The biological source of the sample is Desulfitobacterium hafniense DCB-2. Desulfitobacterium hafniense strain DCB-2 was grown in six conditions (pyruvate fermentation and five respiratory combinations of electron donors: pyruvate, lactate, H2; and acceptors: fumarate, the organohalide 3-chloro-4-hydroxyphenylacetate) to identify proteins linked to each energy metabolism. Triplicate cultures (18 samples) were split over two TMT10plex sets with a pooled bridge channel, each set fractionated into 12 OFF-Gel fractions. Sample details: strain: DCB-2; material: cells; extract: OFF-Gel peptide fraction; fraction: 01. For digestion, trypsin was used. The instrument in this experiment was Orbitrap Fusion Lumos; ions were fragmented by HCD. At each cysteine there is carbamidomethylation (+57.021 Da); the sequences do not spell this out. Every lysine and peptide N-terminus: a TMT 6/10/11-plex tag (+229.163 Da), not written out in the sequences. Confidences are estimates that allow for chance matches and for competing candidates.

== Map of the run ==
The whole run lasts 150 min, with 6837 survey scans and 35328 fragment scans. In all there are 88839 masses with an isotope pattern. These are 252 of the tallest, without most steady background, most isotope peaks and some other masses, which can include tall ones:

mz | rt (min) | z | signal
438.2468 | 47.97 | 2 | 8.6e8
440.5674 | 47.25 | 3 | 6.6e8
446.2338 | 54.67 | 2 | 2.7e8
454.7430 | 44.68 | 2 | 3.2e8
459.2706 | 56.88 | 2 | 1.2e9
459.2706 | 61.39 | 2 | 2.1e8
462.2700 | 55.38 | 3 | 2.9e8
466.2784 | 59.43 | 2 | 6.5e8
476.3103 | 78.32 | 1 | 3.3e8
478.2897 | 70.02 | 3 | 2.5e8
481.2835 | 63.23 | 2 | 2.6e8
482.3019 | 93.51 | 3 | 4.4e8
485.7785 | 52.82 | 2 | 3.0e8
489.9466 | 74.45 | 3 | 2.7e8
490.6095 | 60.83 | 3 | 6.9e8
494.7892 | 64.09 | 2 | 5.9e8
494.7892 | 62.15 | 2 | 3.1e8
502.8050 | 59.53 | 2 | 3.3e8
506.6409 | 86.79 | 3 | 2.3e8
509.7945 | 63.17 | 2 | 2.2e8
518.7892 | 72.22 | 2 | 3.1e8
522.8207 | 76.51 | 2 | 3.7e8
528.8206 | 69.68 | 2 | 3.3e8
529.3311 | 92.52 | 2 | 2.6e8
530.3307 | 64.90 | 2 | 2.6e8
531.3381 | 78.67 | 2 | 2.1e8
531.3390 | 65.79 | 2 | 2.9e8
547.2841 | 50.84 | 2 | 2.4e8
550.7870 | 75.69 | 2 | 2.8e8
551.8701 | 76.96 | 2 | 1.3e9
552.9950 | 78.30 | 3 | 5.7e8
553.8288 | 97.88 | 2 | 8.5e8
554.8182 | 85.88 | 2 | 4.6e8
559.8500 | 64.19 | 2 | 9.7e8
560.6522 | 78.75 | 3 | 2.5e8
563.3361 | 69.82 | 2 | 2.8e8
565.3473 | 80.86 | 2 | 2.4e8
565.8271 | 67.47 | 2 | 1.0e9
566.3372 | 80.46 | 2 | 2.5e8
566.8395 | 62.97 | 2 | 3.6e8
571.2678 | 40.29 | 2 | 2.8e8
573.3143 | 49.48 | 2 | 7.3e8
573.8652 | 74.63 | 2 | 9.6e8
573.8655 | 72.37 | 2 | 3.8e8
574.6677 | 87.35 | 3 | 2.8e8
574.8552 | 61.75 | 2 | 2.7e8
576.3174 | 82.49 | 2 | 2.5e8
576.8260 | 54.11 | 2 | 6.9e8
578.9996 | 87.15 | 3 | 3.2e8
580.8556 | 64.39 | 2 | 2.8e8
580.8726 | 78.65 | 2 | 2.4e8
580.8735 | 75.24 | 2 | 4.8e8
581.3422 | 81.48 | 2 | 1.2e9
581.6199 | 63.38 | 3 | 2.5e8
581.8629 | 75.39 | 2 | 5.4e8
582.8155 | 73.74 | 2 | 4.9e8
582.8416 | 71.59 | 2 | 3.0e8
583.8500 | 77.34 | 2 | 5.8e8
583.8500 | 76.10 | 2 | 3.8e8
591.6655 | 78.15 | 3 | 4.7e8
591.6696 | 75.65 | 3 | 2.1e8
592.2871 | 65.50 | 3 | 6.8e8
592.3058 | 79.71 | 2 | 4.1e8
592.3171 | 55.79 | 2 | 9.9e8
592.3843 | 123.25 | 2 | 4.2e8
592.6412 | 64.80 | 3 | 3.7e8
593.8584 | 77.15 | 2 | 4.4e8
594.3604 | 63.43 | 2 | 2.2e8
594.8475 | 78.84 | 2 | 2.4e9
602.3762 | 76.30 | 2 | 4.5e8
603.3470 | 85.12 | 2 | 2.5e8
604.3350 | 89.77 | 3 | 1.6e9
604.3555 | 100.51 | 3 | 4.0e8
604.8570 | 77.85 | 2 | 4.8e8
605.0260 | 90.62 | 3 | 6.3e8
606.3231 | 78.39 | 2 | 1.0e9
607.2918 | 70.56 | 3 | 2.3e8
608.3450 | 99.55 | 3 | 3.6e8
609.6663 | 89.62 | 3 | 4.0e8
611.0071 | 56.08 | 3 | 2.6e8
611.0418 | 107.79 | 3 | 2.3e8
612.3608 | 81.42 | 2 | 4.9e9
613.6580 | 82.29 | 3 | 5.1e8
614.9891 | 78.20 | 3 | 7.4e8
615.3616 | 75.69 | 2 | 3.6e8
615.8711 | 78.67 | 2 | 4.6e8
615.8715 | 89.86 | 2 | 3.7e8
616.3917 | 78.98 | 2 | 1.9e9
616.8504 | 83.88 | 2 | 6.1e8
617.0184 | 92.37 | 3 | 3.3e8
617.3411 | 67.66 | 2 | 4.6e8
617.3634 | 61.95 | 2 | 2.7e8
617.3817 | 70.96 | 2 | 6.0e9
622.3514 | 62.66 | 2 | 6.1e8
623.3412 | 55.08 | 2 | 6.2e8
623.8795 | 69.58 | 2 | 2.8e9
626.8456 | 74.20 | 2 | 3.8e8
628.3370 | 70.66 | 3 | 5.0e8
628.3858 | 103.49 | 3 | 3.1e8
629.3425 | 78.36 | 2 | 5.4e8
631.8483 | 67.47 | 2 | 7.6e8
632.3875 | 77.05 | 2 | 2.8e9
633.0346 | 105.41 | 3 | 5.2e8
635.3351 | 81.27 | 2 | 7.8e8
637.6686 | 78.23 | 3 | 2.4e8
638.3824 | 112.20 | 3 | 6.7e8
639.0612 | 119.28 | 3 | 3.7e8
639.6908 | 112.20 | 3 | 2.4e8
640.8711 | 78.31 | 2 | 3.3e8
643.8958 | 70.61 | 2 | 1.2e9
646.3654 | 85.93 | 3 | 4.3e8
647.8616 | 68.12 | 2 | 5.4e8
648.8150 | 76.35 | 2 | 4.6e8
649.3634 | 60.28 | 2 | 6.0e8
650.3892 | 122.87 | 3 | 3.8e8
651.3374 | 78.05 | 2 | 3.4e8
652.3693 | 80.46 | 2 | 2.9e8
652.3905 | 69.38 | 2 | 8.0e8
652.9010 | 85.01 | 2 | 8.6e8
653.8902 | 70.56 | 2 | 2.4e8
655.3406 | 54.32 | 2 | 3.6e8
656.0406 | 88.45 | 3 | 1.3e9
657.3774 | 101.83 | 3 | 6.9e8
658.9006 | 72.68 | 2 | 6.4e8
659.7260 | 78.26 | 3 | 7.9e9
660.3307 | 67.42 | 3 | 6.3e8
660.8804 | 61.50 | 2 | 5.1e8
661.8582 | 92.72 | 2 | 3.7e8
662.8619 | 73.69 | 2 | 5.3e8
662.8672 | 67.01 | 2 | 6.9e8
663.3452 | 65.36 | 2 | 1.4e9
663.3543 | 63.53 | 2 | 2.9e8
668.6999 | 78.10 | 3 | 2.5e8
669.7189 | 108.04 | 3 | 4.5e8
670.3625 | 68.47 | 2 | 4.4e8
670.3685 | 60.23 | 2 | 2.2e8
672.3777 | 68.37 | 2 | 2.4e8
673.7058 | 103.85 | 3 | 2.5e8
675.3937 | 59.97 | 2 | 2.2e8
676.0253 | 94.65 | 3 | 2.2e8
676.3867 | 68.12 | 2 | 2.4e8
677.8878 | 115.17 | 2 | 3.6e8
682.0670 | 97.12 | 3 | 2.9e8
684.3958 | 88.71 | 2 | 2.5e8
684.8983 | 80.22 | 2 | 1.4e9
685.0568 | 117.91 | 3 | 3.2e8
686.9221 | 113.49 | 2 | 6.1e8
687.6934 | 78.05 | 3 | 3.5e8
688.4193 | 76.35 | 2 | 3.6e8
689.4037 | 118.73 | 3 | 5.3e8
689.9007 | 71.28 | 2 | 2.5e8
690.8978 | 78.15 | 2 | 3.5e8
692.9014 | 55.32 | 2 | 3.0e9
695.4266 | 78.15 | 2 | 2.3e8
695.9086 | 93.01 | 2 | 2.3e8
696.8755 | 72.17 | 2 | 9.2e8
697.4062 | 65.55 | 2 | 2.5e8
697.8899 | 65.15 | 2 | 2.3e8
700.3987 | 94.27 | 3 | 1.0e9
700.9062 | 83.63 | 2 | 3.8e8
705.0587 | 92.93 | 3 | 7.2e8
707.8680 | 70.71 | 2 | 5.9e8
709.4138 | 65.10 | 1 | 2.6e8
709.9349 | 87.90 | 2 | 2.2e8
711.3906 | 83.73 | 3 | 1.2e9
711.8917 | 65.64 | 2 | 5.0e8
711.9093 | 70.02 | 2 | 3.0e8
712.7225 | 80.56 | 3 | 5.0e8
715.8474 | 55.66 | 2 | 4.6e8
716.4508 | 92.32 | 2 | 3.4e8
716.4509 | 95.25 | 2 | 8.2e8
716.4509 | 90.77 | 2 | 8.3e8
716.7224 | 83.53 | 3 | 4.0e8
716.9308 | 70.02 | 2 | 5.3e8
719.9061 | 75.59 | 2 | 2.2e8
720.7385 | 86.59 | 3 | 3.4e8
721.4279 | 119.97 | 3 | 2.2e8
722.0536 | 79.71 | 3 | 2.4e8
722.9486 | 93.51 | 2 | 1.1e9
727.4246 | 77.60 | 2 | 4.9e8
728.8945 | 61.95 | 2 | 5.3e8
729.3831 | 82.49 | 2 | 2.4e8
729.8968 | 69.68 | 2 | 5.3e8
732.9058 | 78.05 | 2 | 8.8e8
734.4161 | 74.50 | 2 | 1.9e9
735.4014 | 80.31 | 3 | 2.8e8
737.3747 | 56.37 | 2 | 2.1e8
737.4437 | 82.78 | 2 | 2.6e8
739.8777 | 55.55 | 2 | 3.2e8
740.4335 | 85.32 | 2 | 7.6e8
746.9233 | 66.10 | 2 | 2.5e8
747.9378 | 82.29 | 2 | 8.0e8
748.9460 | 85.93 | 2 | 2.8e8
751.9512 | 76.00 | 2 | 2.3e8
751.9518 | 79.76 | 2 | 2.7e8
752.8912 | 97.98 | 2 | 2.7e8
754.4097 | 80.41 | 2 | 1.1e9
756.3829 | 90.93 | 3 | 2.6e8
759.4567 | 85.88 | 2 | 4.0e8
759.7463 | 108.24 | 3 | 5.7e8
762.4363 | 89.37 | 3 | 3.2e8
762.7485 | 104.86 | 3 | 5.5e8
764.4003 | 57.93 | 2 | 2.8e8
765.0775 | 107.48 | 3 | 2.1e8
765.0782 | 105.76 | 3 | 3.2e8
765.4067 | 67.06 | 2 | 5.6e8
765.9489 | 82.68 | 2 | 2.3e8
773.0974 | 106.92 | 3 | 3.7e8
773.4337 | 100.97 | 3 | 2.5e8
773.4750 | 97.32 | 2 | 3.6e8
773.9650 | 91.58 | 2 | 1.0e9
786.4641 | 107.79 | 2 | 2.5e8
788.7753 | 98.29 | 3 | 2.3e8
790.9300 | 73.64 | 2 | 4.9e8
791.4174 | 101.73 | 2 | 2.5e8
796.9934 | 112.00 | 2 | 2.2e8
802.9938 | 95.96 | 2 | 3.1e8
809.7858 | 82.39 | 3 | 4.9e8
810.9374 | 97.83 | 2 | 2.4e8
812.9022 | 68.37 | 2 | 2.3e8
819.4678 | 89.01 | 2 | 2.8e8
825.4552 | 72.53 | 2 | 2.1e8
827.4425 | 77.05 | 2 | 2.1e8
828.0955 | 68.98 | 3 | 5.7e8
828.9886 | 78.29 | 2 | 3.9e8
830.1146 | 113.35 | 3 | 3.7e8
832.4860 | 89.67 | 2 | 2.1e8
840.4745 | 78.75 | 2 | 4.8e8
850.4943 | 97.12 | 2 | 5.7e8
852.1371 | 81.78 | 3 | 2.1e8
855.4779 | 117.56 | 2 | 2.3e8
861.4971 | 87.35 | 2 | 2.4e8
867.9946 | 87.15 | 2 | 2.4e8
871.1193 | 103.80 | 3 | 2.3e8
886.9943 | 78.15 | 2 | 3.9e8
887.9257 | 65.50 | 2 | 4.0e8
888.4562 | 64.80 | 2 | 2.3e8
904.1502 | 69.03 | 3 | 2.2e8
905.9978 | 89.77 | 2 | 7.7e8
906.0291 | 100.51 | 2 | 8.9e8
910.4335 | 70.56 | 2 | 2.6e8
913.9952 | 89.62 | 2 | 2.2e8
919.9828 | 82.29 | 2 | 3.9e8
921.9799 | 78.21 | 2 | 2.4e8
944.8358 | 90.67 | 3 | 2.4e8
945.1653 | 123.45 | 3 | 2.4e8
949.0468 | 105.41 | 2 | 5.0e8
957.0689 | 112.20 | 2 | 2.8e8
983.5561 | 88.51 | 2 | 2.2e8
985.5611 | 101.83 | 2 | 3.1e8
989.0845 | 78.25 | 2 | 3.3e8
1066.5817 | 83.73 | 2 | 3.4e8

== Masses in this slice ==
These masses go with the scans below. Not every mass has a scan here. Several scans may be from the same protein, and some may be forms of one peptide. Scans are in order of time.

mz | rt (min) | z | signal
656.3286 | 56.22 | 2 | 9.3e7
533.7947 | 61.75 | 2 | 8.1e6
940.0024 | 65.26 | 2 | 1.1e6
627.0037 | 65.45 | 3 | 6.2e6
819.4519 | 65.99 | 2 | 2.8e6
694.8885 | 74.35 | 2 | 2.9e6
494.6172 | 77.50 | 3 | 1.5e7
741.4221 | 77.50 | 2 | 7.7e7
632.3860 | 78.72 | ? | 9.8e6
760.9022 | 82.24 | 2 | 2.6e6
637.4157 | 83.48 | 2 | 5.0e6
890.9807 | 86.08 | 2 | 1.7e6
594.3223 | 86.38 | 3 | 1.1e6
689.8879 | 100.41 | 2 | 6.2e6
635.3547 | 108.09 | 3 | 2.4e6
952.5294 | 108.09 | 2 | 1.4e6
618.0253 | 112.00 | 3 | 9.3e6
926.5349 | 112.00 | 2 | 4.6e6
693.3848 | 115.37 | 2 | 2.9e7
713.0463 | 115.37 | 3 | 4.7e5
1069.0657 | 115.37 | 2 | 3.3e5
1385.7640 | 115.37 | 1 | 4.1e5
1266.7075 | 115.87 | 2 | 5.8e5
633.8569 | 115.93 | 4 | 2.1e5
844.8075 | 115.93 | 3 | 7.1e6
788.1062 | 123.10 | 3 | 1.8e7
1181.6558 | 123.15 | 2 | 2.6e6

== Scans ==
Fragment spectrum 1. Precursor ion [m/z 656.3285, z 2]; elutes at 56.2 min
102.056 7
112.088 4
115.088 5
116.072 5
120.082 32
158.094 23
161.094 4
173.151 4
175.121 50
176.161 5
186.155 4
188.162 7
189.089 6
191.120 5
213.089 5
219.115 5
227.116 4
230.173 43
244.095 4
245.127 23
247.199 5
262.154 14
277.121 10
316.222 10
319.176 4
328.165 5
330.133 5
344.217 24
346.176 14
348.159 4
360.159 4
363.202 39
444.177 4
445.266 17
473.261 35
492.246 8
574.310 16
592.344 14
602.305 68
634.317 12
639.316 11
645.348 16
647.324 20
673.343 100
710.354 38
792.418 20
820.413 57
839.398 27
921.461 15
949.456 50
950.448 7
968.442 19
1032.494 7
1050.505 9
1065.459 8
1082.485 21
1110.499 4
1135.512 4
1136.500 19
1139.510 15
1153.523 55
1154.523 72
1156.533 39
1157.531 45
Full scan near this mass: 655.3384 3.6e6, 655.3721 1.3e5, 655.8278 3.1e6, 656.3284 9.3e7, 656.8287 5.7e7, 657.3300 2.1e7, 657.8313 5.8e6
Identified fragments: 175.121 (y1 +R), 262.154 (y2 +S), 363.202 (y3 +T), 492.246 (y4 +E), 639.316 (y5 +F), 710.354 (y6 +A), 839.398 (y7 +E), 968.442 (y8 +E), 344.217 (b1 +N), 473.261 (b2 +E), 602.305 (b3 +E), 673.343 (b4 +A), 820.413 (b5 +F), 949.456 (b6 +E), 1050.505 (b7 +T), 158.094 (y1-NH3), 245.127 (y2-NH3), 346.176 (y3-NH3), 1032.494 (b7-H2O), 316.222 (a1), 445.266 (a2), 574.310 (a3), 645.348 (a4), 792.418 (a5), 921.461 (a6), 647.324 (parent-H2O++), 161.094 (internal TS-CO), 189.089 (internal TS), 191.120 (internal AF-CO), 219.115 (internal AF), 277.121 (internal FE), 330.133 (internal EEA), 348.159 (internal EAF), 102.056 (imm E), 112.088 (imm R-NH3), 120.082 (imm F), 230.173 (whole tag)
Leading candidate: NEEAFETSR
Conf.: 99%
Source protein: cysteine synthase (Dhaf_1149, B8G0Z3)

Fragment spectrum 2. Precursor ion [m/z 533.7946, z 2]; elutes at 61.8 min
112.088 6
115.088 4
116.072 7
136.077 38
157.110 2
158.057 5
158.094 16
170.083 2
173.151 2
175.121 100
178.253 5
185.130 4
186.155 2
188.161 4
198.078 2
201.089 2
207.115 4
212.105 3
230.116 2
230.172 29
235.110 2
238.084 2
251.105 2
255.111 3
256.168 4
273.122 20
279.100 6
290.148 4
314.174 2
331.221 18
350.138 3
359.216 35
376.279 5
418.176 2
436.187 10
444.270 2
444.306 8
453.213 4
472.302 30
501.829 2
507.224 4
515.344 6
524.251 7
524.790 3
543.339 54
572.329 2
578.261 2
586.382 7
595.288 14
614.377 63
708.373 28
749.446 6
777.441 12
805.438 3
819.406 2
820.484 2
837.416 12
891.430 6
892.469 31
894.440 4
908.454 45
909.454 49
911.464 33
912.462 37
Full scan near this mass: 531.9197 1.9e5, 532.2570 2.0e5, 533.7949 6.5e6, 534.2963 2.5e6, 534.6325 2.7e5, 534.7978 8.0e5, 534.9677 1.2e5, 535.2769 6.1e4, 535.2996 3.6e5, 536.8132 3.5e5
Identified fragments: 175.121 (y1 +R), 290.148 (y2 +D), 453.213 (y3 +Y), 524.251 (y4 +A), 595.288 (y5 +A), 708.373 (y6 +L), 359.216 (b1 +E), 472.302 (b2 +L), 543.339 (b3 +A), 614.377 (b4 +A), 777.441 (b5 +Y), 892.469 (b6 +D), 157.110 (y1-H2O), 158.094 (y1-NH3), 273.122 (y2-NH3), 436.187 (y3-NH3), 507.224 (y4-NH3), 578.261 (y5-NH3), 331.221 (a1), 444.306 (a2), 515.344 (a3), 586.382 (a4), 749.446 (a5), 524.790 (parent-H2O++), 185.130 (internal LA), 207.115 (internal AY-CO), 235.110 (internal AY), 251.105 (internal YD-CO), 256.168 (internal LAA), 279.100 (internal YD), 350.138 (internal AYD), 112.088 (imm R-NH3), 136.077 (imm Y), 230.172 (whole tag)
Leading candidate: ELAAYDR
Conf.: 99%
Source protein: Thiamine diphosphokinase (Dhaf_3841, B8FS69)

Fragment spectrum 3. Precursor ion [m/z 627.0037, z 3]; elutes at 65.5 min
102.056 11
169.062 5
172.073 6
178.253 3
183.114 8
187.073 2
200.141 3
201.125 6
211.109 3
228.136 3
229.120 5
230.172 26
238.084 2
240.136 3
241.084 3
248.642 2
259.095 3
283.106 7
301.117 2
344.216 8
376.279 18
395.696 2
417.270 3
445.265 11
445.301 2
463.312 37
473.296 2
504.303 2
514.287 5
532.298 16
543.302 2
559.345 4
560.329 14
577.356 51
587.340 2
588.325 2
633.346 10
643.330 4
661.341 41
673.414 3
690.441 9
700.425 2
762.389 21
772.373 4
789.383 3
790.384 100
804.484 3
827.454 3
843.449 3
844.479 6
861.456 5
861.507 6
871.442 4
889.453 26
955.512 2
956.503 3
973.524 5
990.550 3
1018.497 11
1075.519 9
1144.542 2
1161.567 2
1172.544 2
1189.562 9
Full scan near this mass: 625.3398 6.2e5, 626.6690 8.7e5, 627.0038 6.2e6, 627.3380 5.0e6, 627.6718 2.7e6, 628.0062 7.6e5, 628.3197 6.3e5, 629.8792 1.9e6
Identified fragments: 376.279 (y1 +K), 463.312 (y2 +S), 577.356 (y3 +N), 690.441 (y4 +L), 804.484 (y5 +N), 861.507 (y6 +G), 990.550 (y7 +E), 344.216 (b1 +N), 445.265 (b2 +T), 532.298 (b3 +S), 661.341 (b4 +E), 790.384 (b5 +E), 889.453 (b6 +V), 1018.497 (b7 +E), 1075.519 (b8 +G), 1189.562 (b9 +N), 445.301 (y2-H2O), 559.345 (y3-H2O), 560.329 (y3-NH3), 673.414 (y4-NH3), 844.479 (y6-NH3), 973.524 (y7-NH3), 514.287 (b3-H2O), 643.330 (b4-H2O), 772.373 (b5-H2O), 871.442 (b6-H2O), 1172.544 (b9-NH3), 417.270 (a2), 504.303 (a3), 633.346 (a4), 762.389 (a5), 861.456 (a6), 1161.567 (a9), 169.062 (internal EG-H2O), 172.073 (internal GN), 187.073 (internal EG), 200.141 (internal NL-CO), 201.125 (internal EV-CO), 211.109 (internal EV-H2O), 228.136 (internal NL), 229.120 (internal EV), 241.084 (internal EE-H2O), 259.095 (internal EE), 283.106 (internal EGN-H2O), 301.117 (internal EGN), 102.056 (imm E), 230.172 (whole tag)
Leading candidate: NTSEEVEGNLNSK
Conf.: 99%
Source protein: Methyltransferase domain-containing protein (Dhaf_4259, B8FUJ4)

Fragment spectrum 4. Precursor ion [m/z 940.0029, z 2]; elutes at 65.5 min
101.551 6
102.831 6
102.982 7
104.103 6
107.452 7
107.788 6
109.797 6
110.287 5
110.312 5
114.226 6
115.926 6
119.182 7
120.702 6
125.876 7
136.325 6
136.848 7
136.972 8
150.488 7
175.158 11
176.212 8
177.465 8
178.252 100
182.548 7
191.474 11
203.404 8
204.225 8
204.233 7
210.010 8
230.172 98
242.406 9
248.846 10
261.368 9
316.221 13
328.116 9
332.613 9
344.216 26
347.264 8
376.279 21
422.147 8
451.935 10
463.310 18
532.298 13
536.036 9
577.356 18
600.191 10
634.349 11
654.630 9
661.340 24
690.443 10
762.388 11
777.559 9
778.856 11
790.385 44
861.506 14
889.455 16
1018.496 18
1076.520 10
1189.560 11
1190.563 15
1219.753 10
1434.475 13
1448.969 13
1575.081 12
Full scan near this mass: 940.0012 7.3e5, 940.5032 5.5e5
Same neutral mass as scan 3, in a different charge state and at about the same time. Shared peaks include that scan's b6, b7, b9, y1, y2, y3, y4 and y6.
Identified fragments: 376.279 (y1 +K), 463.310 (y2 +S), 577.356 (y3 +N), 690.443 (y4 +L), 861.506 (y6 +GN), 344.216 (b1 +N), 532.298 (b3 +TS), 661.340 (b4 +E), 790.385 (b5 +E), 889.455 (b6 +V), 1018.496 (b7 +E), 1189.560 (b9 +GN), 316.221 (a1), 762.388 (a5), 230.172 (whole tag), 1190.563 (b9 M+1)
Leading candidate: NTSEEVEGNLNSK
Conf.: 99%
Source protein: Methyltransferase domain-containing protein (Dhaf_4259, B8FUJ4)

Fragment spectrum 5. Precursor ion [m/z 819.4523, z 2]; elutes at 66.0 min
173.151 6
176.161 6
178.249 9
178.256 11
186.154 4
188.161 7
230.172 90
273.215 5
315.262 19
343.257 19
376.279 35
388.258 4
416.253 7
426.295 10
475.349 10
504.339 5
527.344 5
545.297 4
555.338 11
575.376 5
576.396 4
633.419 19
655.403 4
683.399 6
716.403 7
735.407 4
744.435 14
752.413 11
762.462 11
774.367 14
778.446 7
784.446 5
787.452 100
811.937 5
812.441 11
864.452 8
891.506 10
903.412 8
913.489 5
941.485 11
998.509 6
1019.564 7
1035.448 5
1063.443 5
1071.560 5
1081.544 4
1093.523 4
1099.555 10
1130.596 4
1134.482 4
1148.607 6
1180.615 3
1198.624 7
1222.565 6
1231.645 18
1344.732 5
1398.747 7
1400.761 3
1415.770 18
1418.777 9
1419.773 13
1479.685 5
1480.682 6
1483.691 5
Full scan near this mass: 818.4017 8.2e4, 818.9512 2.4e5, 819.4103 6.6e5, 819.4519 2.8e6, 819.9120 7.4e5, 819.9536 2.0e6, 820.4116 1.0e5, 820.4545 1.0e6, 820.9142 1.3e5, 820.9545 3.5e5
Identified fragments: 376.279 (y1 +K), 475.349 (y2 +V), 576.396 (y3 +T), 633.419 (y4 +G), 762.462 (y5 +E), 891.506 (y6 +E), 1019.564 (y7 +Q), 1148.607 (y8 +E), 343.257 (b1 +L), 1130.596 (y8-H2O), 1231.645 (y9-CH4SO), 426.295 (b2-CH4SO), 555.338 (b3-CH4SO), 683.399 (b4-CH4SO), 812.441 (b5-CH4SO), 941.485 (b6-CH4SO), 998.509 (b7-CH4SO), 1099.555 (b8-CH4SO), 1198.624 (b9-CH4SO), 315.262 (a1), 787.452 (parent-CH4SO++), 230.172 (whole tag)
Leading candidate: LM[Oxidation]EQEEGTVK
Conf.: 99%
Source protein: Thiamine diphosphokinase (Dhaf_3841, B8FS69)

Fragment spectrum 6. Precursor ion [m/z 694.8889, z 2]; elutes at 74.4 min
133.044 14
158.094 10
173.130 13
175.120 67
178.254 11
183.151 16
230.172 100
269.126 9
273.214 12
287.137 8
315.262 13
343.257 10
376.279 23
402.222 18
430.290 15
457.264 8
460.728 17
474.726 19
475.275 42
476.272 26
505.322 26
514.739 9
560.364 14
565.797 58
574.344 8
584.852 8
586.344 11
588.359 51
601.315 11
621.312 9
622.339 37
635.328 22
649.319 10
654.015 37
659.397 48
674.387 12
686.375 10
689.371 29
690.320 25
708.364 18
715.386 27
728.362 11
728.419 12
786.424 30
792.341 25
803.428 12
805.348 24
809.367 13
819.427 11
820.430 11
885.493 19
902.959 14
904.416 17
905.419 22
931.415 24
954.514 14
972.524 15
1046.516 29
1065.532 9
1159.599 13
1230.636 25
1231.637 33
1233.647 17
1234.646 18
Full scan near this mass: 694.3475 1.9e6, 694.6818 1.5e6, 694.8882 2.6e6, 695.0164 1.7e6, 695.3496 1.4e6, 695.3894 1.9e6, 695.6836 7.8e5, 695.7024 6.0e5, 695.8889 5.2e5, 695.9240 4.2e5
Identified fragments: 175.120 (y1 +R), 674.387 (y6), 803.428 (y7 +E), 402.222 (y7++), 1046.516 (y9 +NE), 343.257 (b1 +L), 586.344 (b3 +NE), 715.386 (b4 +E), 786.424 (b5 +A), 885.493 (b6 +V), 972.524 (b7 +S), 158.094 (y1-NH3), 287.137 (y2-NH3), 954.514 (b7-H2O), 315.262 (a1), 686.375 (parent-NH3++), 230.172 (whole tag)
Leading candidate: LNEEAVSIER
Conf.: 99%
Source protein: Uncharacterized protein (Dhaf_0865, B8FX42)

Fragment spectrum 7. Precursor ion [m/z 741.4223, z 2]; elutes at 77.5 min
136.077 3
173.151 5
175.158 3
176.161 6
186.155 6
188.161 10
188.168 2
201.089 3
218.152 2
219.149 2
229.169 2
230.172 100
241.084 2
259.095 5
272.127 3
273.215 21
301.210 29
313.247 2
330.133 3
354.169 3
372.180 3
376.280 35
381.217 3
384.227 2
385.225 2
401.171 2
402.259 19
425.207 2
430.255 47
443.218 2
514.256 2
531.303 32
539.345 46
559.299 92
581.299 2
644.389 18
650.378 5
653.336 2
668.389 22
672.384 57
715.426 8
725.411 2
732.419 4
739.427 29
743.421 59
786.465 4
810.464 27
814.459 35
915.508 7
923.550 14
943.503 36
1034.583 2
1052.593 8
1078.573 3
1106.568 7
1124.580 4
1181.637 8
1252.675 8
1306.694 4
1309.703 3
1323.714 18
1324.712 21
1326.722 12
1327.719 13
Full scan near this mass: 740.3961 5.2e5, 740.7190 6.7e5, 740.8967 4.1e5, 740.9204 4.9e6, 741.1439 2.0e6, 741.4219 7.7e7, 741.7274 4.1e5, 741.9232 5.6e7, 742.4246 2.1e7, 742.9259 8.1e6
Identified fragments: 376.280 (y1 +K), 539.345 (y2 +Y), 668.389 (y3 +E), 739.427 (y4 +A), 810.464 (y5 +A), 923.550 (y6 +L), 1052.593 (y7 +E), 1181.637 (y8 +E), 301.210 (b1 +A), 430.255 (b2 +E), 559.299 (b3 +E), 672.384 (b4 +L), 743.421 (b5 +A), 814.459 (b6 +A), 943.503 (b7 +E), 1106.568 (b8 +Y), 650.378 (y3-H2O), 1034.583 (y7-H2O), 725.411 (b5-H2O), 273.215 (a1), 402.259 (a2), 531.303 (a3), 644.389 (a4), 715.426 (a5), 786.465 (a6), 915.508 (a7), 1078.573 (a8), 732.419 (parent-H2O++), 201.089 (internal AE), 241.084 (internal EE-H2O), 259.095 (internal EE), 272.127 (internal AAE), 354.169 (internal EEL-H2O), 372.180 (internal EEL), 443.218 (internal EELA), 136.077 (imm Y), 230.172 (whole tag)
Leading candidate: AEELAAEYK
Conf.: 99%
Source protein: cysteine synthase (Dhaf_1149, B8G0Z3)

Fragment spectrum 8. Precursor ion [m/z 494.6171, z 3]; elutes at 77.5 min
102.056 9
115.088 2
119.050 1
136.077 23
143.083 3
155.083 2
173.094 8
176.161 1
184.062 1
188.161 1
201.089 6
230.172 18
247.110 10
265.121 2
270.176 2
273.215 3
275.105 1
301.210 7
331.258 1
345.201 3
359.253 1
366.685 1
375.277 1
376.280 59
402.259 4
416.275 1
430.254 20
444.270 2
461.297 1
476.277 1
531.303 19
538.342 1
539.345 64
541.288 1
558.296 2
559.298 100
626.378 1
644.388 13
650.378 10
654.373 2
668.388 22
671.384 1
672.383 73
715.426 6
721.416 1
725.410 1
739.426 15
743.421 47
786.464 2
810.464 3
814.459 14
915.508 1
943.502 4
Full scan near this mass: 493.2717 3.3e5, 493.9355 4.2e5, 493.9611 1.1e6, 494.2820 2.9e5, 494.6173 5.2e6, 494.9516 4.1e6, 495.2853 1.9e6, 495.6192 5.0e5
Same neutral mass as scan 7, in a different charge state and at about the same time. Shared peaks include scan 7's b5, b6, b7, y1, y2, y3, y4 and y5.
Identified fragments: 376.280 (y1 +K), 539.345 (y2 +Y), 270.176 (y2++), 668.388 (y3 +E), 739.426 (y4 +A), 810.464 (y5 +A), 301.210 (b1 +A), 430.254 (b2 +E), 559.298 (b3 +E), 672.383 (b4 +L), 743.421 (b5 +A), 814.459 (b6 +A), 943.502 (b7 +E), 359.253 (y1-NH3), 650.378 (y3-H2O), 721.416 (y4-H2O), 541.288 (b3-H2O), 654.373 (b4-H2O), 725.410 (b5-H2O), 273.215 (a1), 402.259 (a2), 531.303 (a3), 644.388 (a4), 715.426 (a5), 786.464 (a6), 915.508 (a7), 115.088 (internal AA-CO), 143.083 (internal AA), 173.094 (internal AE-CO), 201.089 (internal AE), 102.056 (imm E), 136.077 (imm Y), 230.172 (whole tag)
Leading candidate: AEELAAEYK
Conf.: 99%
Source protein: cysteine synthase (Dhaf_1149, B8G0Z3)

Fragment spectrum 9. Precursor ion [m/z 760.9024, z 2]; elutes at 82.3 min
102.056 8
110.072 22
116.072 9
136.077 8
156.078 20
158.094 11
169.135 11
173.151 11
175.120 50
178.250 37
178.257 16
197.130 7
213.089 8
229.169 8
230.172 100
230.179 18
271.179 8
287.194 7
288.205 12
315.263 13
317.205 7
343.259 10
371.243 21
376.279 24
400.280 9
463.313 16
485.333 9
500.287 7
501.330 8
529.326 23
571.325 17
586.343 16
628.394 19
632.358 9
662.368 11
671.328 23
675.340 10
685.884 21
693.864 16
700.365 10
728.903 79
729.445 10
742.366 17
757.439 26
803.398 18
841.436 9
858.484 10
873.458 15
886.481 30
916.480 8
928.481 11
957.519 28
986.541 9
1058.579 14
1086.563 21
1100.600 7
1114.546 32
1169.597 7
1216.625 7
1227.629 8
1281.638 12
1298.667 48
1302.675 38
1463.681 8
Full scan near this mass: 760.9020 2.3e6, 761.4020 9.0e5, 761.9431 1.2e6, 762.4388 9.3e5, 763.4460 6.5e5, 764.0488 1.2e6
Identified fragments: 175.120 (y1 +R), 288.205 (y2 +L), 343.259 (b1 +L), 400.280 (b2 +G), 529.326 (b3 +E), 628.394 (b4 +V), 757.439 (b5 +E), 886.481 (b6 +E), 957.519 (b7 +A), 1086.563 (b8 +E), 158.094 (y1-NH3), 271.179 (y2-NH3), 371.243 (y3-CH4SO), 500.287 (y4-CH4SO), 571.325 (y5-CH4SO), 700.365 (y6-CH4SO), 928.481 (y8-CH4SO), 1114.546 (y10-CH4SO), 1169.597 (b9-CH4SO), 315.263 (a1), 501.330 (a3), 729.445 (a5), 858.484 (a6), 728.903 (parent-CH4SO++), 102.056 (imm E), 230.172 (whole tag)
Leading candidate: LGEVEEAEM[Oxidation]LR
Conf.: 99%
Source protein: Phosphoribosylformylglycinamidine cyclo-ligase (purM, B8FP03)

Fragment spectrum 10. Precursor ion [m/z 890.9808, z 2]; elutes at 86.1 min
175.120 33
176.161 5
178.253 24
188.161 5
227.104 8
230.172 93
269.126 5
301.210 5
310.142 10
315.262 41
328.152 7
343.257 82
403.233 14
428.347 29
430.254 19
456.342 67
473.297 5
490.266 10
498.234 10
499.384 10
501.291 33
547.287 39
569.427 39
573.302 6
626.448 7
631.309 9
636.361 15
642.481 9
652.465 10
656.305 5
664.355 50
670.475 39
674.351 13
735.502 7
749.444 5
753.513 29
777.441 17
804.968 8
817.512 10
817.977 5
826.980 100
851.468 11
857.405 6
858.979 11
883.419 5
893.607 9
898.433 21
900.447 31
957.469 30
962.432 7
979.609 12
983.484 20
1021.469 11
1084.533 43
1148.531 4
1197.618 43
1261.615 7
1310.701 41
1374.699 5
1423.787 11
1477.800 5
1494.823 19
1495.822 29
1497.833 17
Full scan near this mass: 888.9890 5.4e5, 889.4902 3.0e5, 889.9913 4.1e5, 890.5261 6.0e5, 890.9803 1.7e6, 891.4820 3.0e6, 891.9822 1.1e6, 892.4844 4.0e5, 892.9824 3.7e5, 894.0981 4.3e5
Identified fragments: 175.120 (y1 +R), 403.233 (y3 +VE), 490.266 (y4 +S), 343.257 (b1 +L), 456.342 (b2 +I), 569.427 (b3 +L), 670.475 (b4 +T), 817.512 (b5 +M[Oxidation]), 1477.800 (b11), 573.302 (y5-CH4SO), 674.351 (y6-CH4SO), 900.447 (y8-CH4SO), 1148.531 (y10-CH4SO), 1261.615 (y11-CH4SO), 1374.699 (y12-CH4SO), 652.465 (b4-H2O), 753.513 (b5-CH4SO), 979.609 (b7-CH4SO), 315.262 (a1), 428.347 (a2), 642.481 (a4), 858.979 (parent-CH4SO++), 310.142 (internal PET-H2O), 328.152 (internal PET), 230.172 (whole tag)
Leading candidate: LILTM[Oxidation]PETM[Oxidation]SVER
Conf.: 99%
Source protein: cysteine synthase (Dhaf_1149, B8G0Z3)

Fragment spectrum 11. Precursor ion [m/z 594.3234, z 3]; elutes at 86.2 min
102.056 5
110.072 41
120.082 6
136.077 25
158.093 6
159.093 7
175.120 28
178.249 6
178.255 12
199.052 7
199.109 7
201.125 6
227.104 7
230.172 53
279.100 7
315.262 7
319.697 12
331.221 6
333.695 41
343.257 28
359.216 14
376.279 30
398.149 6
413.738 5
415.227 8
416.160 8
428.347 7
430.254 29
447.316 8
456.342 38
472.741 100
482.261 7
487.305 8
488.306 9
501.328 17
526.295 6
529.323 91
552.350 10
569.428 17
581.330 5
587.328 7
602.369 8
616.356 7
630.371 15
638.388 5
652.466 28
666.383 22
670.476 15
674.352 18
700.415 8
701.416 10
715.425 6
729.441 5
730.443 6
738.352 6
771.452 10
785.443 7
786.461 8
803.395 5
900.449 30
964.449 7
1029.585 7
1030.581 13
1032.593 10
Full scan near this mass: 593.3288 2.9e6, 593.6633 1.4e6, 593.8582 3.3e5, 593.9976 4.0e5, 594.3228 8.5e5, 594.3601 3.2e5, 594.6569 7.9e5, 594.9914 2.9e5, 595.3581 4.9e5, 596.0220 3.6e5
The same neutral mass as scan 10, in a different charge state and at about the same time. Shared peaks include that scan's b1, b2, b3, b4 and y1.
Identified fragments: 175.120 (y1 +R), 738.352 (y6), 964.449 (y8 +PE), 343.257 (b1 +L), 456.342 (b2 +I), 569.428 (b3 +L), 670.476 (b4 +T), 158.093 (y1-NH3), 674.352 (y6-CH4SO), 803.395 (y7-CH4SO), 900.449 (y8-CH4SO), 652.466 (b4-H2O), 315.262 (a1), 428.347 (a2), 102.056 (imm E), 230.172 (whole tag)
Leading candidate: LILTM[Oxidation]PETM[Oxidation]SVER
Conf.: 99%
Source protein: cysteine synthase (Dhaf_1149, B8G0Z3)

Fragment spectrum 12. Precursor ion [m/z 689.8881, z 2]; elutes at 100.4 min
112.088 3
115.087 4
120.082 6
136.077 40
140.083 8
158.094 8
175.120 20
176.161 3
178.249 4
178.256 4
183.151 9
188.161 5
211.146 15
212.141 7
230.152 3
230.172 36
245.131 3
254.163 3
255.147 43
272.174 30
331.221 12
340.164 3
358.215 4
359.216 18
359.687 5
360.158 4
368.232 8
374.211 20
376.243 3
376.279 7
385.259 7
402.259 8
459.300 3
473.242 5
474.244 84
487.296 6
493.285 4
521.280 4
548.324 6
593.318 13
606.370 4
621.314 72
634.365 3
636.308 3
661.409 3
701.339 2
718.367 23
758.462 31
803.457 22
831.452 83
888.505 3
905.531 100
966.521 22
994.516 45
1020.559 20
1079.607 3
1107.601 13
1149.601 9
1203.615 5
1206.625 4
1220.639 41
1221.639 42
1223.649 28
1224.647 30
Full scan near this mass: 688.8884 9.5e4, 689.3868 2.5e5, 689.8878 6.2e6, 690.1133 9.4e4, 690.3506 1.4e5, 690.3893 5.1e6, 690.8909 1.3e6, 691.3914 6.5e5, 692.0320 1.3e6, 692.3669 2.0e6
Identified fragments: 175.120 (y1 +R), 272.174 (y2 +P), 385.259 (y3 +L), 548.324 (y4 +Y), 661.409 (y5 +L), 758.462 (y6 +P), 905.531 (y7 +F), 1020.559 (y8 +D), 359.216 (b1 +E), 474.244 (b2 +D), 621.314 (b3 +F), 718.367 (b4 +P), 831.452 (b5 +L), 994.516 (b6 +Y), 1107.601 (b7 +L), 158.094 (y1-NH3), 254.163 (y2-H2O), 255.147 (y2-NH3), 368.232 (y3-NH3), 888.505 (y7-NH3), 331.221 (a1), 593.318 (a3), 803.457 (a5), 966.521 (a6), 1079.607 (a7), 183.151 (internal PL-CO), 211.146 (internal PL), 245.131 (internal FP), 358.215 (internal FPL), 360.158 (internal DFP), 374.211 (internal PLY), 473.242 (internal DFPL), 487.296 (internal PLYL), 521.280 (internal FPLY), 112.088 (imm R-NH3), 120.082 (imm F), 136.077 (imm Y), 230.172 (whole tag)
Leading candidate: EDFPLYLPR
Conf.: 99%
Source protein: Methyltransferase domain-containing protein (Dhaf_4259, B8FUJ4)

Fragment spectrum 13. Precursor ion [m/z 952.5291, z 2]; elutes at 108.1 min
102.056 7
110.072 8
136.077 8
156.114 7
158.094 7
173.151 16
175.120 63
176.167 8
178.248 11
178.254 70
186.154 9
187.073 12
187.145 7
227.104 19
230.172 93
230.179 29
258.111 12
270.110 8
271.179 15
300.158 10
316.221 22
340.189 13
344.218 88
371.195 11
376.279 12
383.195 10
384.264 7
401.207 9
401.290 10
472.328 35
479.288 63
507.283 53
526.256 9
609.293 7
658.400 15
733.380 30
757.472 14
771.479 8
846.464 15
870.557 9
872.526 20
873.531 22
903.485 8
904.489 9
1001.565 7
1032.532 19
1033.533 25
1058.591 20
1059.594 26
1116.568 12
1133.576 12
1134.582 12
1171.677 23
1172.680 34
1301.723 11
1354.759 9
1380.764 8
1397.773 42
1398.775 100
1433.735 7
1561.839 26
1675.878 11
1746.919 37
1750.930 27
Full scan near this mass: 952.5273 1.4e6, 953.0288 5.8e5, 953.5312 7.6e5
Identified fragments: 175.120 (y1 +R), 401.290 (y3 +LI), 472.328 (y4 +A), 658.400 (y6 +GE), 771.479 (y7 +L), 872.526 (y8 +T), 1001.565 (y9 +E), 1058.591 (y10 +G), 1171.677 (y11 +L), 1397.773 (y13 +PE), 344.218 (b1 +N), 507.283 (b2 +Y), 733.380 (b4 +PE), 846.464 (b5 +L), 903.485 (b6 +G), 1032.532 (b7 +E), 1133.576 (b8 +T), 158.094 (y1-NH3), 271.179 (y2-NH3), 384.264 (y3-NH3), 316.221 (a1), 479.288 (a2), 187.073 (internal GE), 227.104 (internal PE), 258.111 (internal GEA), 300.158 (internal ELG), 340.189 (internal PEL), 371.195 (internal LGEA), 401.207 (internal LGET), 526.256 (internal PELGE), 102.056 (imm E), 136.077 (imm Y), 230.172 (whole tag), 873.531 (y8 M+1), 1059.594 (y10 M+1), 1134.582 (b8 M+1)
Leading candidate: NYPELGETLGEALIR
Conf.: 99%
Source protein: Phosphoribosylformylglycinamidine cyclo-ligase (purM, B8FP03)

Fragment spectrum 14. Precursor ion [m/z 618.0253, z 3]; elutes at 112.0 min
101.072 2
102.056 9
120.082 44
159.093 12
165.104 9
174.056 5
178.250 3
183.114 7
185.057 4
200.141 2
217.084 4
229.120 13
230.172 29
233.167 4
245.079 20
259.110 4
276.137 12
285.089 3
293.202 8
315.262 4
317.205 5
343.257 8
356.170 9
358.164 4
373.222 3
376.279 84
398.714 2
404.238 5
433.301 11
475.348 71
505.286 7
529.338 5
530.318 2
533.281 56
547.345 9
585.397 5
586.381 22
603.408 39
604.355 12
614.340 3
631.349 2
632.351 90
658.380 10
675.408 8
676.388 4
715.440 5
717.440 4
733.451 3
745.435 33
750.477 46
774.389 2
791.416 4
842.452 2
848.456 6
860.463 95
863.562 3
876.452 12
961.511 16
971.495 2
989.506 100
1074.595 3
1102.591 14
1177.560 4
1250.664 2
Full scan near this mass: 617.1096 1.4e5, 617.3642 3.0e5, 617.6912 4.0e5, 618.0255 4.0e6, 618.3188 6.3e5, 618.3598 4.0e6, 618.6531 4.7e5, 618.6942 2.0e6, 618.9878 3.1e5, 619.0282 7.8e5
Identified fragments: 376.279 (y1 +K), 475.348 (y2 +V), 603.408 (y3 +Q), 750.477 (y4 +F), 863.562 (y5 +I), 317.205 (b1 +S), 404.238 (b2 +S), 533.281 (b3 +E), 632.351 (b4 +V), 745.435 (b5 +I), 860.463 (b6 +D), 989.506 (b7 +E), 1102.591 (b8 +I), 585.397 (y3-H2O), 586.381 (y3-NH3), 733.451 (y4-NH3), 614.340 (b4-H2O), 842.452 (b6-H2O), 971.495 (b7-H2O), 505.286 (a3), 604.355 (a4), 717.440 (a5), 961.511 (a7), 1074.595 (a8), 217.084 (internal SE), 229.120 (internal EV), 245.079 (internal DE), 276.137 (internal FQ), 358.164 (internal IDE), 101.072 (imm Q), 102.056 (imm E), 120.082 (imm F), 230.172 (whole tag)
Leading candidate: SSEVIDEIFQVK
Conf.: 99%
Source protein: cysteine synthase (Dhaf_1149, B8G0Z3)

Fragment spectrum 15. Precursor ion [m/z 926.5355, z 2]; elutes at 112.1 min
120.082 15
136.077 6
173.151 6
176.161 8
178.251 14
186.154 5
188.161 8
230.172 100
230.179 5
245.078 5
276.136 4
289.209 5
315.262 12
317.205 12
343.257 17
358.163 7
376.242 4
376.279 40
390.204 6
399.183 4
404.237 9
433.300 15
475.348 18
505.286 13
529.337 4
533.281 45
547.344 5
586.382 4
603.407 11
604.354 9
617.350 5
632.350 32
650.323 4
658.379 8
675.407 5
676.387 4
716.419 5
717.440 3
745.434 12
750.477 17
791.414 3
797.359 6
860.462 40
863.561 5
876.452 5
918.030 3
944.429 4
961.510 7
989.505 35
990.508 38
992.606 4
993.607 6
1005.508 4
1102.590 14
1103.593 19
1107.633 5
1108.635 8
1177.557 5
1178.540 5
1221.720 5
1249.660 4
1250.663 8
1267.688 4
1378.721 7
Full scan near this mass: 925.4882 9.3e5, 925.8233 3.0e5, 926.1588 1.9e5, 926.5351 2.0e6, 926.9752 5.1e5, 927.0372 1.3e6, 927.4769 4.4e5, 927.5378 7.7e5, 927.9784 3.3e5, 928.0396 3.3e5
Same neutral mass as scan 14, in a different charge state and at about the same time. The peaks in common include scan 14's b6, b7, b8, y1, y2, y3, y4 and y5.
Identified fragments: 376.279 (y1 +K), 475.348 (y2 +V), 603.407 (y3 +Q), 750.477 (y4 +F), 863.561 (y5 +I), 992.606 (y6 +E), 1107.633 (y7 +D), 317.205 (b1 +S), 404.237 (b2 +S), 533.281 (b3 +E), 632.350 (b4 +V), 745.434 (b5 +I), 860.462 (b6 +D), 989.505 (b7 +E), 1102.590 (b8 +I), 1249.660 (b9 +F), 586.382 (y3-NH3), 289.209 (a1), 376.242 (a2), 505.286 (a3), 604.354 (a4), 717.440 (a5), 961.510 (a7), 245.078 (internal DE), 276.136 (internal FQ), 358.163 (internal IDE), 390.204 (internal EIF), 120.082 (imm F), 230.172 (whole tag), 990.508 (b7 M+1)
Leading candidate: SSEVIDEIFQVK
Conf.: 99%
Source protein: cysteine synthase (Dhaf_1149, B8G0Z3)

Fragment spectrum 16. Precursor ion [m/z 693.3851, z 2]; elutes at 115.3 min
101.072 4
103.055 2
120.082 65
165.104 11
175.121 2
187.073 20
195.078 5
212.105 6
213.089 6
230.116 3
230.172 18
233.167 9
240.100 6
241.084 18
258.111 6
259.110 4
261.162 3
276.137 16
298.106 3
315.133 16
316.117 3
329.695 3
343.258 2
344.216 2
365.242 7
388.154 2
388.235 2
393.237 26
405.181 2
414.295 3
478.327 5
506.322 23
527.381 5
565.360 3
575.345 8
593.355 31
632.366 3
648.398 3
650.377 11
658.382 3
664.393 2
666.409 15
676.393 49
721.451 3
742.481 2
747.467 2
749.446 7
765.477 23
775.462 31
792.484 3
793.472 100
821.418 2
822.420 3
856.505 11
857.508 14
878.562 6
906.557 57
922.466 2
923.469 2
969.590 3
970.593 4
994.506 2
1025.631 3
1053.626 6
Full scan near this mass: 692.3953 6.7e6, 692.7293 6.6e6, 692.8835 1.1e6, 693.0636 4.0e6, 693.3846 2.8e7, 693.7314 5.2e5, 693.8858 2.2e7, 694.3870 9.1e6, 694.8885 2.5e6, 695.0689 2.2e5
Identified fragments: 393.237 (b1 +Y), 506.322 (b2 +L), 593.355 (b3 +S), 793.472 (b5 +TV), 906.557 (b6 +L), 1053.626 (b7 +F), 187.073 (y2-H2O), 315.133 (y3-H2O), 316.117 (y3-NH3), 575.345 (b3-H2O), 676.393 (b4-H2O), 775.462 (b5-H2O), 365.242 (a1), 478.327 (a2), 565.360 (a3), 765.477 (a5), 878.562 (a6), 1025.631 (a7), 230.116 (internal QE-CO), 233.167 (internal LF-CO), 240.100 (internal QE-H2O), 258.111 (internal QE), 261.162 (internal LF), 276.137 (internal FQ), 405.181 (internal FQE), 101.072 (imm Q), 120.082 (imm F), 230.172 (whole tag)
Leading candidate: YLSTVLFQEG
Conf.: 99%
Source protein: cysteine synthase (Dhaf_1149, B8G0Z3)

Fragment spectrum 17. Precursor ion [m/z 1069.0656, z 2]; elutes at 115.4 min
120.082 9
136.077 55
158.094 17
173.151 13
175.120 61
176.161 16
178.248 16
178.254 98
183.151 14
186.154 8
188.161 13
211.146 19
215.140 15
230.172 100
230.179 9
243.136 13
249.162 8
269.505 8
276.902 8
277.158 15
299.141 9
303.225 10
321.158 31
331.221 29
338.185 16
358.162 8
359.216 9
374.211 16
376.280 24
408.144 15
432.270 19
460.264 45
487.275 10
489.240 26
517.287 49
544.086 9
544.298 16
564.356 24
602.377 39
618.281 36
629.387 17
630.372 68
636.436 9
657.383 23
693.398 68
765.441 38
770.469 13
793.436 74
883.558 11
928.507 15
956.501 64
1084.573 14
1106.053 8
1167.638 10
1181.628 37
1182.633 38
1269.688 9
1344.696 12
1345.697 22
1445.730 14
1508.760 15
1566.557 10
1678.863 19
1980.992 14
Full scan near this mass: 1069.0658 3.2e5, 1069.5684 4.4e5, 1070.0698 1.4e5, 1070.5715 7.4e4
Identified fragments: 175.120 (y1 +R), 338.185 (y2 +Y), 564.356 (y4 +IL), 693.398 (y5 +E), 1084.573 (y8 +LYD), 1181.628 (y9 +P), 1344.696 (y10 +Y), 331.221 (b1 +T), 460.264 (b2 +E), 517.287 (b3 +G), 630.372 (b4 +L), 793.436 (b5 +Y), 956.501 (b6 +Y), 158.094 (y1-NH3), 321.158 (y2-NH3), 303.225 (a1), 432.270 (a2), 602.377 (a4), 765.441 (a5), 928.507 (a6), 183.151 (internal PL-CO), 211.146 (internal PL), 215.140 (internal EI-CO), 243.136 (internal EI), 249.162 (internal LY-CO), 277.158 (internal LY), 358.162 (internal DEI), 374.211 (internal YPL), 408.144 (internal YDE), 489.240 (internal PLYD), 618.281 (internal PLYDE), 136.077 (imm Y), 230.172 (whole tag), 1182.633 (y9 M+1)
Leading candidate: TEGLYYPLYDEILYR
Conf.: 99%
Source protein: Thiamine diphosphokinase (Dhaf_3841, B8FS69)

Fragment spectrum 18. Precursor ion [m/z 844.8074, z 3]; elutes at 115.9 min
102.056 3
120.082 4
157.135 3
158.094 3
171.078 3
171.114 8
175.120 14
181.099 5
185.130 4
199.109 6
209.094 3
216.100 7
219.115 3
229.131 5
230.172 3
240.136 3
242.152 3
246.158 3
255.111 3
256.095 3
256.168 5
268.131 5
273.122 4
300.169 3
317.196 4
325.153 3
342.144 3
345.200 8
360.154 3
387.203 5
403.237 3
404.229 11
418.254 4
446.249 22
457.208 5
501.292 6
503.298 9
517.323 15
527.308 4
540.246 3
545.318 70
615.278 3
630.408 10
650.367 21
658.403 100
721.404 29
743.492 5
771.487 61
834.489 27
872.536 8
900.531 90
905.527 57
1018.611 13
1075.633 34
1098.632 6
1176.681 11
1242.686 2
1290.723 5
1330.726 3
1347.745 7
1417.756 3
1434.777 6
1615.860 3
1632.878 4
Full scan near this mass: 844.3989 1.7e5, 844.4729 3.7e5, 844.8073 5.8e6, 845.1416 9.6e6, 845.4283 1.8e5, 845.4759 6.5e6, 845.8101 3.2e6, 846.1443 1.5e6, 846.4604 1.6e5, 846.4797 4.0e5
Identified fragments: 175.120 (y1 +R), 246.158 (y2 +A), 317.196 (y3 +A), 404.229 (y4 +S), 503.298 (y5 +V), 650.367 (y6 +F), 721.404 (y7 +A), 834.489 (y8 +L), 905.527 (y9 +A), 1018.611 (y10 +I), 1075.633 (y11 +G), 1176.681 (y12 +T), 1290.723 (y13 +N), 1347.745 (y14 +G), 1434.777 (y15 +S), 1632.878 (y17 +PT), 345.200 (b1 +D), 446.249 (b2 +T), 545.318 (b3 +V), 658.403 (b4 +I), 771.487 (b5 +I), 900.531 (b6 +E), 1098.632 (b8 +PT), 1242.686 (b10 +SG), 158.094 (y1-NH3), 229.131 (y2-NH3), 300.169 (y3-NH3), 387.203 (y4-NH3), 501.292 (y10-NH3++), 1330.726 (y14-NH3), 1417.756 (y15-NH3), 1615.860 (y17-NH3), 527.308 (b3-H2O), 418.254 (a2), 517.323 (a3), 630.408 (a4), 743.492 (a5), 872.536 (a6), 157.135 (internal IA-CO), 171.114 (internal GI), 181.099 (internal PT-H2O), 185.130 (internal IA), 199.109 (internal PT), 216.100 (internal NT), 219.115 (internal AF), 242.152 (internal GIA), 255.111 (internal GNT-H2O), 256.168 (internal ALA), 273.122 (internal GNT), 360.154 (internal TSGN), 403.237 (internal ALAF), 457.208 (internal PTSGN), 102.056 (imm E), 120.082 (imm F), 230.172 (whole tag)
Leading candidate: DTVIIEPTSGNTGIALAFVSAAR
Conf.: 99%
Source protein: cysteine synthase (Dhaf_1149, B8G0Z3)

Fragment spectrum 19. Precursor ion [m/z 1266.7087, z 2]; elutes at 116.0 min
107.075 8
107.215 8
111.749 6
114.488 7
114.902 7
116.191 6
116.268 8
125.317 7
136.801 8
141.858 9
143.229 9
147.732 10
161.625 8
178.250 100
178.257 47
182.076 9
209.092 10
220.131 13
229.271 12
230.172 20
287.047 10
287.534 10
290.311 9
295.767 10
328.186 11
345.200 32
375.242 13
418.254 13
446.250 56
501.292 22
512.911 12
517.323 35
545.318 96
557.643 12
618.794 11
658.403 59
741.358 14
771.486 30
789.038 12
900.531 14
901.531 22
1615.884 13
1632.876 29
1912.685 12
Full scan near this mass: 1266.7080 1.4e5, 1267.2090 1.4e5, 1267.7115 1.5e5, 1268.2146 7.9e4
Same neutral mass as scan 18, in a different charge state and at about the same time. Shared peaks include that scan's b1, b2, b3, b4, b5, b6 and y17.
Identified fragments: 1632.876 (y17), 345.200 (b1 +D), 446.250 (b2 +T), 545.318 (b3 +V), 658.403 (b4 +I), 771.486 (b5 +I), 900.531 (b6 +E), 418.254 (a2), 517.323 (a3), 230.172 (whole tag)
Leading candidate: DTVIIEPTSGNTGIALAFVSAAR
Conf.: 90%
Source protein: cysteine synthase (Dhaf_1149, B8G0Z3)

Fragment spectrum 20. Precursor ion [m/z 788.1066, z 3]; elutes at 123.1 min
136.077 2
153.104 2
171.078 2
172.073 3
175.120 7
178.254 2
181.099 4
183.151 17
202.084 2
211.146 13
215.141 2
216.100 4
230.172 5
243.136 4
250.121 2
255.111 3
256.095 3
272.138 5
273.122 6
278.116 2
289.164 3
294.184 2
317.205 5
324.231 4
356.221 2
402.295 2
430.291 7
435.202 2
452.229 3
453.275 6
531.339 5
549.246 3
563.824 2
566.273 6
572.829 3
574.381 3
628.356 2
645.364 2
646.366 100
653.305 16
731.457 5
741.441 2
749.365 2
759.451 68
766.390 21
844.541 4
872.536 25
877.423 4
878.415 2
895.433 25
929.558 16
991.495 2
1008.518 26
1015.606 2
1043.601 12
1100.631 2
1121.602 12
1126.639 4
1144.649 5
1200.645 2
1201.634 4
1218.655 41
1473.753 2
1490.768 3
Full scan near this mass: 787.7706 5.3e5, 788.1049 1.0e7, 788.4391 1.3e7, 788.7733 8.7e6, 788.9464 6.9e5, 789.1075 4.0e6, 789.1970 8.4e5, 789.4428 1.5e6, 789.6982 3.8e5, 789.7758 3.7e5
Identified fragments: 175.120 (y1 +R), 289.164 (y2 +N), 452.229 (y3 +Y), 566.273 (y4 +N), 653.305 (y5 +S), 766.390 (y6 +L), 895.433 (y7 +E), 1008.518 (y8 +L), 1121.602 (y9 +L), 1218.655 (y10 +P), 1490.768 (y13 +GNT), 317.205 (b1 +S), 430.291 (b2 +L), 531.339 (b3 +T), 646.366 (b4 +D), 759.451 (b5 +L), 872.536 (b6 +I), 929.558 (b7 +G), 1043.601 (b8 +N), 1144.649 (b9 +T), 272.138 (y2-NH3), 435.202 (y3-NH3), 549.246 (y4-NH3), 749.365 (y6-NH3), 877.423 (y7-H2O), 878.415 (y7-NH3), 991.495 (y8-NH3), 1200.645 (y10-H2O), 1201.634 (y10-NH3), 1473.753 (y13-NH3), 628.356 (b4-H2O), 741.441 (b5-H2O), 1126.639 (b9-H2O), 402.295 (a2), 731.457 (a5), 844.541 (a6), 1015.606 (a8), 172.073 (internal GN), 183.151 (internal PL-CO), 202.084 (internal SN), 211.146 (internal PL), 215.141 (internal LT), 216.100 (internal NT), 243.136 (internal LE), 250.121 (internal NY-CO), 255.111 (internal GNT-H2O), 273.122 (internal GNT), 278.116 (internal NY), 324.231 (internal PLL), 356.221 (internal LLE), 453.275 (internal PLLE), 136.077 (imm Y), 230.172 (whole tag)
Leading candidate: SLTDLIGNTPLLELSNYNR
Conf.: 99%
Source protein: cysteine synthase (Dhaf_1149, B8G0Z3)

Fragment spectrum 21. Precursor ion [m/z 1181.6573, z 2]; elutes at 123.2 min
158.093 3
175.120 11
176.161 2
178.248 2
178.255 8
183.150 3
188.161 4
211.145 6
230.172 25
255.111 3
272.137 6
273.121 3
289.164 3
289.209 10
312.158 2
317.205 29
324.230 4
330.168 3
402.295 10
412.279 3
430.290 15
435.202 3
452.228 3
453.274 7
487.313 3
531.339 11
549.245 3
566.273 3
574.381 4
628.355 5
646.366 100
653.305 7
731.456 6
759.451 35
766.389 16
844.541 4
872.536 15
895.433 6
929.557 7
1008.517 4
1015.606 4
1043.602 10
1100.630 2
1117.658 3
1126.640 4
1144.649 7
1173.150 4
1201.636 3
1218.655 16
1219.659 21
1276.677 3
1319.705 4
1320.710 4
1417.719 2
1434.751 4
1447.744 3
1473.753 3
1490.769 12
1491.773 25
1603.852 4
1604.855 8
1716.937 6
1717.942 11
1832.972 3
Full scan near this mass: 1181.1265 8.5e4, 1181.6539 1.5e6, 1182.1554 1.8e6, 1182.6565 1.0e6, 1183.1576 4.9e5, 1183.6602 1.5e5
Same neutral mass as scan 20, at another charge and at about the same time. Recurring here: scan 20's y3, y4, y5, y6, y7, y8, y10 and y13.
Identified fragments: 175.120 (y1 +R), 289.164 (y2 +N), 452.228 (y3 +Y), 566.273 (y4 +N), 653.305 (y5 +S), 766.389 (y6 +L), 895.433 (y7 +E), 1008.517 (y8 +L), 1218.655 (y10 +PL), 1319.705 (y11 +T), 1490.769 (y13 +GN), 1603.852 (y14 +I), 1716.937 (y15 +L), 317.205 (b1 +S), 430.290 (b2 +L), 531.339 (b3 +T), 646.366 (b4 +D), 759.451 (b5 +L), 872.536 (b6 +I), 929.557 (b7 +G), 1043.602 (b8 +N), 1144.649 (b9 +T), 158.093 (y1-NH3), 272.137 (y2-NH3), 435.202 (y3-NH3), 549.245 (y4-NH3), 1201.636 (y10-NH3), 1473.753 (y13-NH3), 412.279 (b2-H2O), 628.355 (b4-H2O), 1126.640 (b9-H2O), 289.209 (a1), 402.295 (a2), 731.456 (a5), 844.541 (a6), 1015.606 (a8), 1173.150 (parent-NH3++), 183.150 (internal PL-CO), 211.145 (internal PL), 255.111 (internal GNT-H2O), 273.121 (internal GNT), 312.158 (internal LTD-H2O), 324.230 (internal PLL), 330.168 (internal LTD), 453.274 (internal PLLE), 230.172 (whole tag), 1219.659 (y10 M+1), 1320.710 (y11 M+1), 1717.942 (y15 M+1)
Leading candidate: SLTDLIGNTPLLELSNYNR
Conf.: 99%
Source protein: cysteine synthase (Dhaf_1149, B8G0Z3)

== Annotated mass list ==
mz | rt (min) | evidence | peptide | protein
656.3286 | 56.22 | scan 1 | NEEAFETSR | cysteine synthase (B8G0Z3)
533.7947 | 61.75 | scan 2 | ELAAYDR | Thiamine diphosphokinase (B8FS69)
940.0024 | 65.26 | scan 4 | NTSEEVEGNLNSK | Methyltransferase domain-containing protein (B8FUJ4)
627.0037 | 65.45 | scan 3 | NTSEEVEGNLNSK | Methyltransferase domain-containing protein (B8FUJ4)
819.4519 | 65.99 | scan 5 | LM[Oxidation]EQEEGTVK | Thiamine diphosphokinase (B8FS69)
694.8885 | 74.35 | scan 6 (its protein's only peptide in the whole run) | LNEEAVSIER | Uncharacterized protein (B8FX42) (rests on one peptide)
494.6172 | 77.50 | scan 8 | AEELAAEYK | cysteine synthase (B8G0Z3)
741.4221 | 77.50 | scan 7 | AEELAAEYK | cysteine synthase (B8G0Z3)
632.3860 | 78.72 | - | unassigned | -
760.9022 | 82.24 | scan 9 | LGEVEEAEM[Oxidation]LR | purM
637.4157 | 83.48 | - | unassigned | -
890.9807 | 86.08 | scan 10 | LILTM[Oxidation]PETM[Oxidation]SVER | cysteine synthase (B8G0Z3)
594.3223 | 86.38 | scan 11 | LILTM[Oxidation]PETM[Oxidation]SVER | cysteine synthase (B8G0Z3)
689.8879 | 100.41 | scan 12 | EDFPLYLPR | Methyltransferase domain-containing protein (B8FUJ4)
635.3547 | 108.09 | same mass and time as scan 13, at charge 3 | NYPELGETLGEALIR | purM
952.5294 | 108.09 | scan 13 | NYPELGETLGEALIR | purM
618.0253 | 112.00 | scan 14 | SSEVIDEIFQVK | cysteine synthase (B8G0Z3)
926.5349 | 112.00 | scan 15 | SSEVIDEIFQVK | cysteine synthase (B8G0Z3)
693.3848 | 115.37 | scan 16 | YLSTVLFQEG | cysteine synthase (B8G0Z3)
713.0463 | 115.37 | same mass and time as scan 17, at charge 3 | TEGLYYPLYDEILYR | Thiamine diphosphokinase (B8FS69)
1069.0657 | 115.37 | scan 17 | TEGLYYPLYDEILYR | Thiamine diphosphokinase (B8FS69)
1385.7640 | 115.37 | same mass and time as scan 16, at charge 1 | YLSTVLFQEG | cysteine synthase (B8G0Z3)
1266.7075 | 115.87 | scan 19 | DTVIIEPTSGNTGIALAFVSAAR | cysteine synthase (B8G0Z3)
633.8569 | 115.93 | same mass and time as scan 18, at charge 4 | DTVIIEPTSGNTGIALAFVSAAR | cysteine synthase (B8G0Z3)
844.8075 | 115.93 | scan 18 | DTVIIEPTSGNTGIALAFVSAAR | cysteine synthase (B8G0Z3)
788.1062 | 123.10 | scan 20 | SLTDLIGNTPLLELSNYNR | cysteine synthase (B8G0Z3)
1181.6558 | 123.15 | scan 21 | SLTDLIGNTPLLELSNYNR | cysteine synthase (B8G0Z3)

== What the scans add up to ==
- Scans 1, 7, 8, 10, 11, 14, 15, 16, 18, 19, 20 and 21: 7 peptides of cysteine synthase (Dhaf_1149, B8G0Z3). These scans cover residues 7-25, 67-89, 93-105, 132-140, 236-256 and 302-311 of its 311 residues.
- Scans 2, 5 and 17: 3 peptides of Thiamine diphosphokinase (Dhaf_3841, B8FS69). These scans cover residues 19-25, 90-99 and 182-196 of its 231 residues.
- Scans 3, 4 and 12: 2 peptides of Methyltransferase domain-containing protein (Dhaf_4259, B8FUJ4). These scans cover residues 146-158 and 211-219 of its 232 residues.
- Scans 9 and 13: 2 peptides of Phosphoribosylformylglycinamidine cyclo-ligase (purM, B8FP03). These scans cover residues 206-220 and 282-292 of its 339 residues.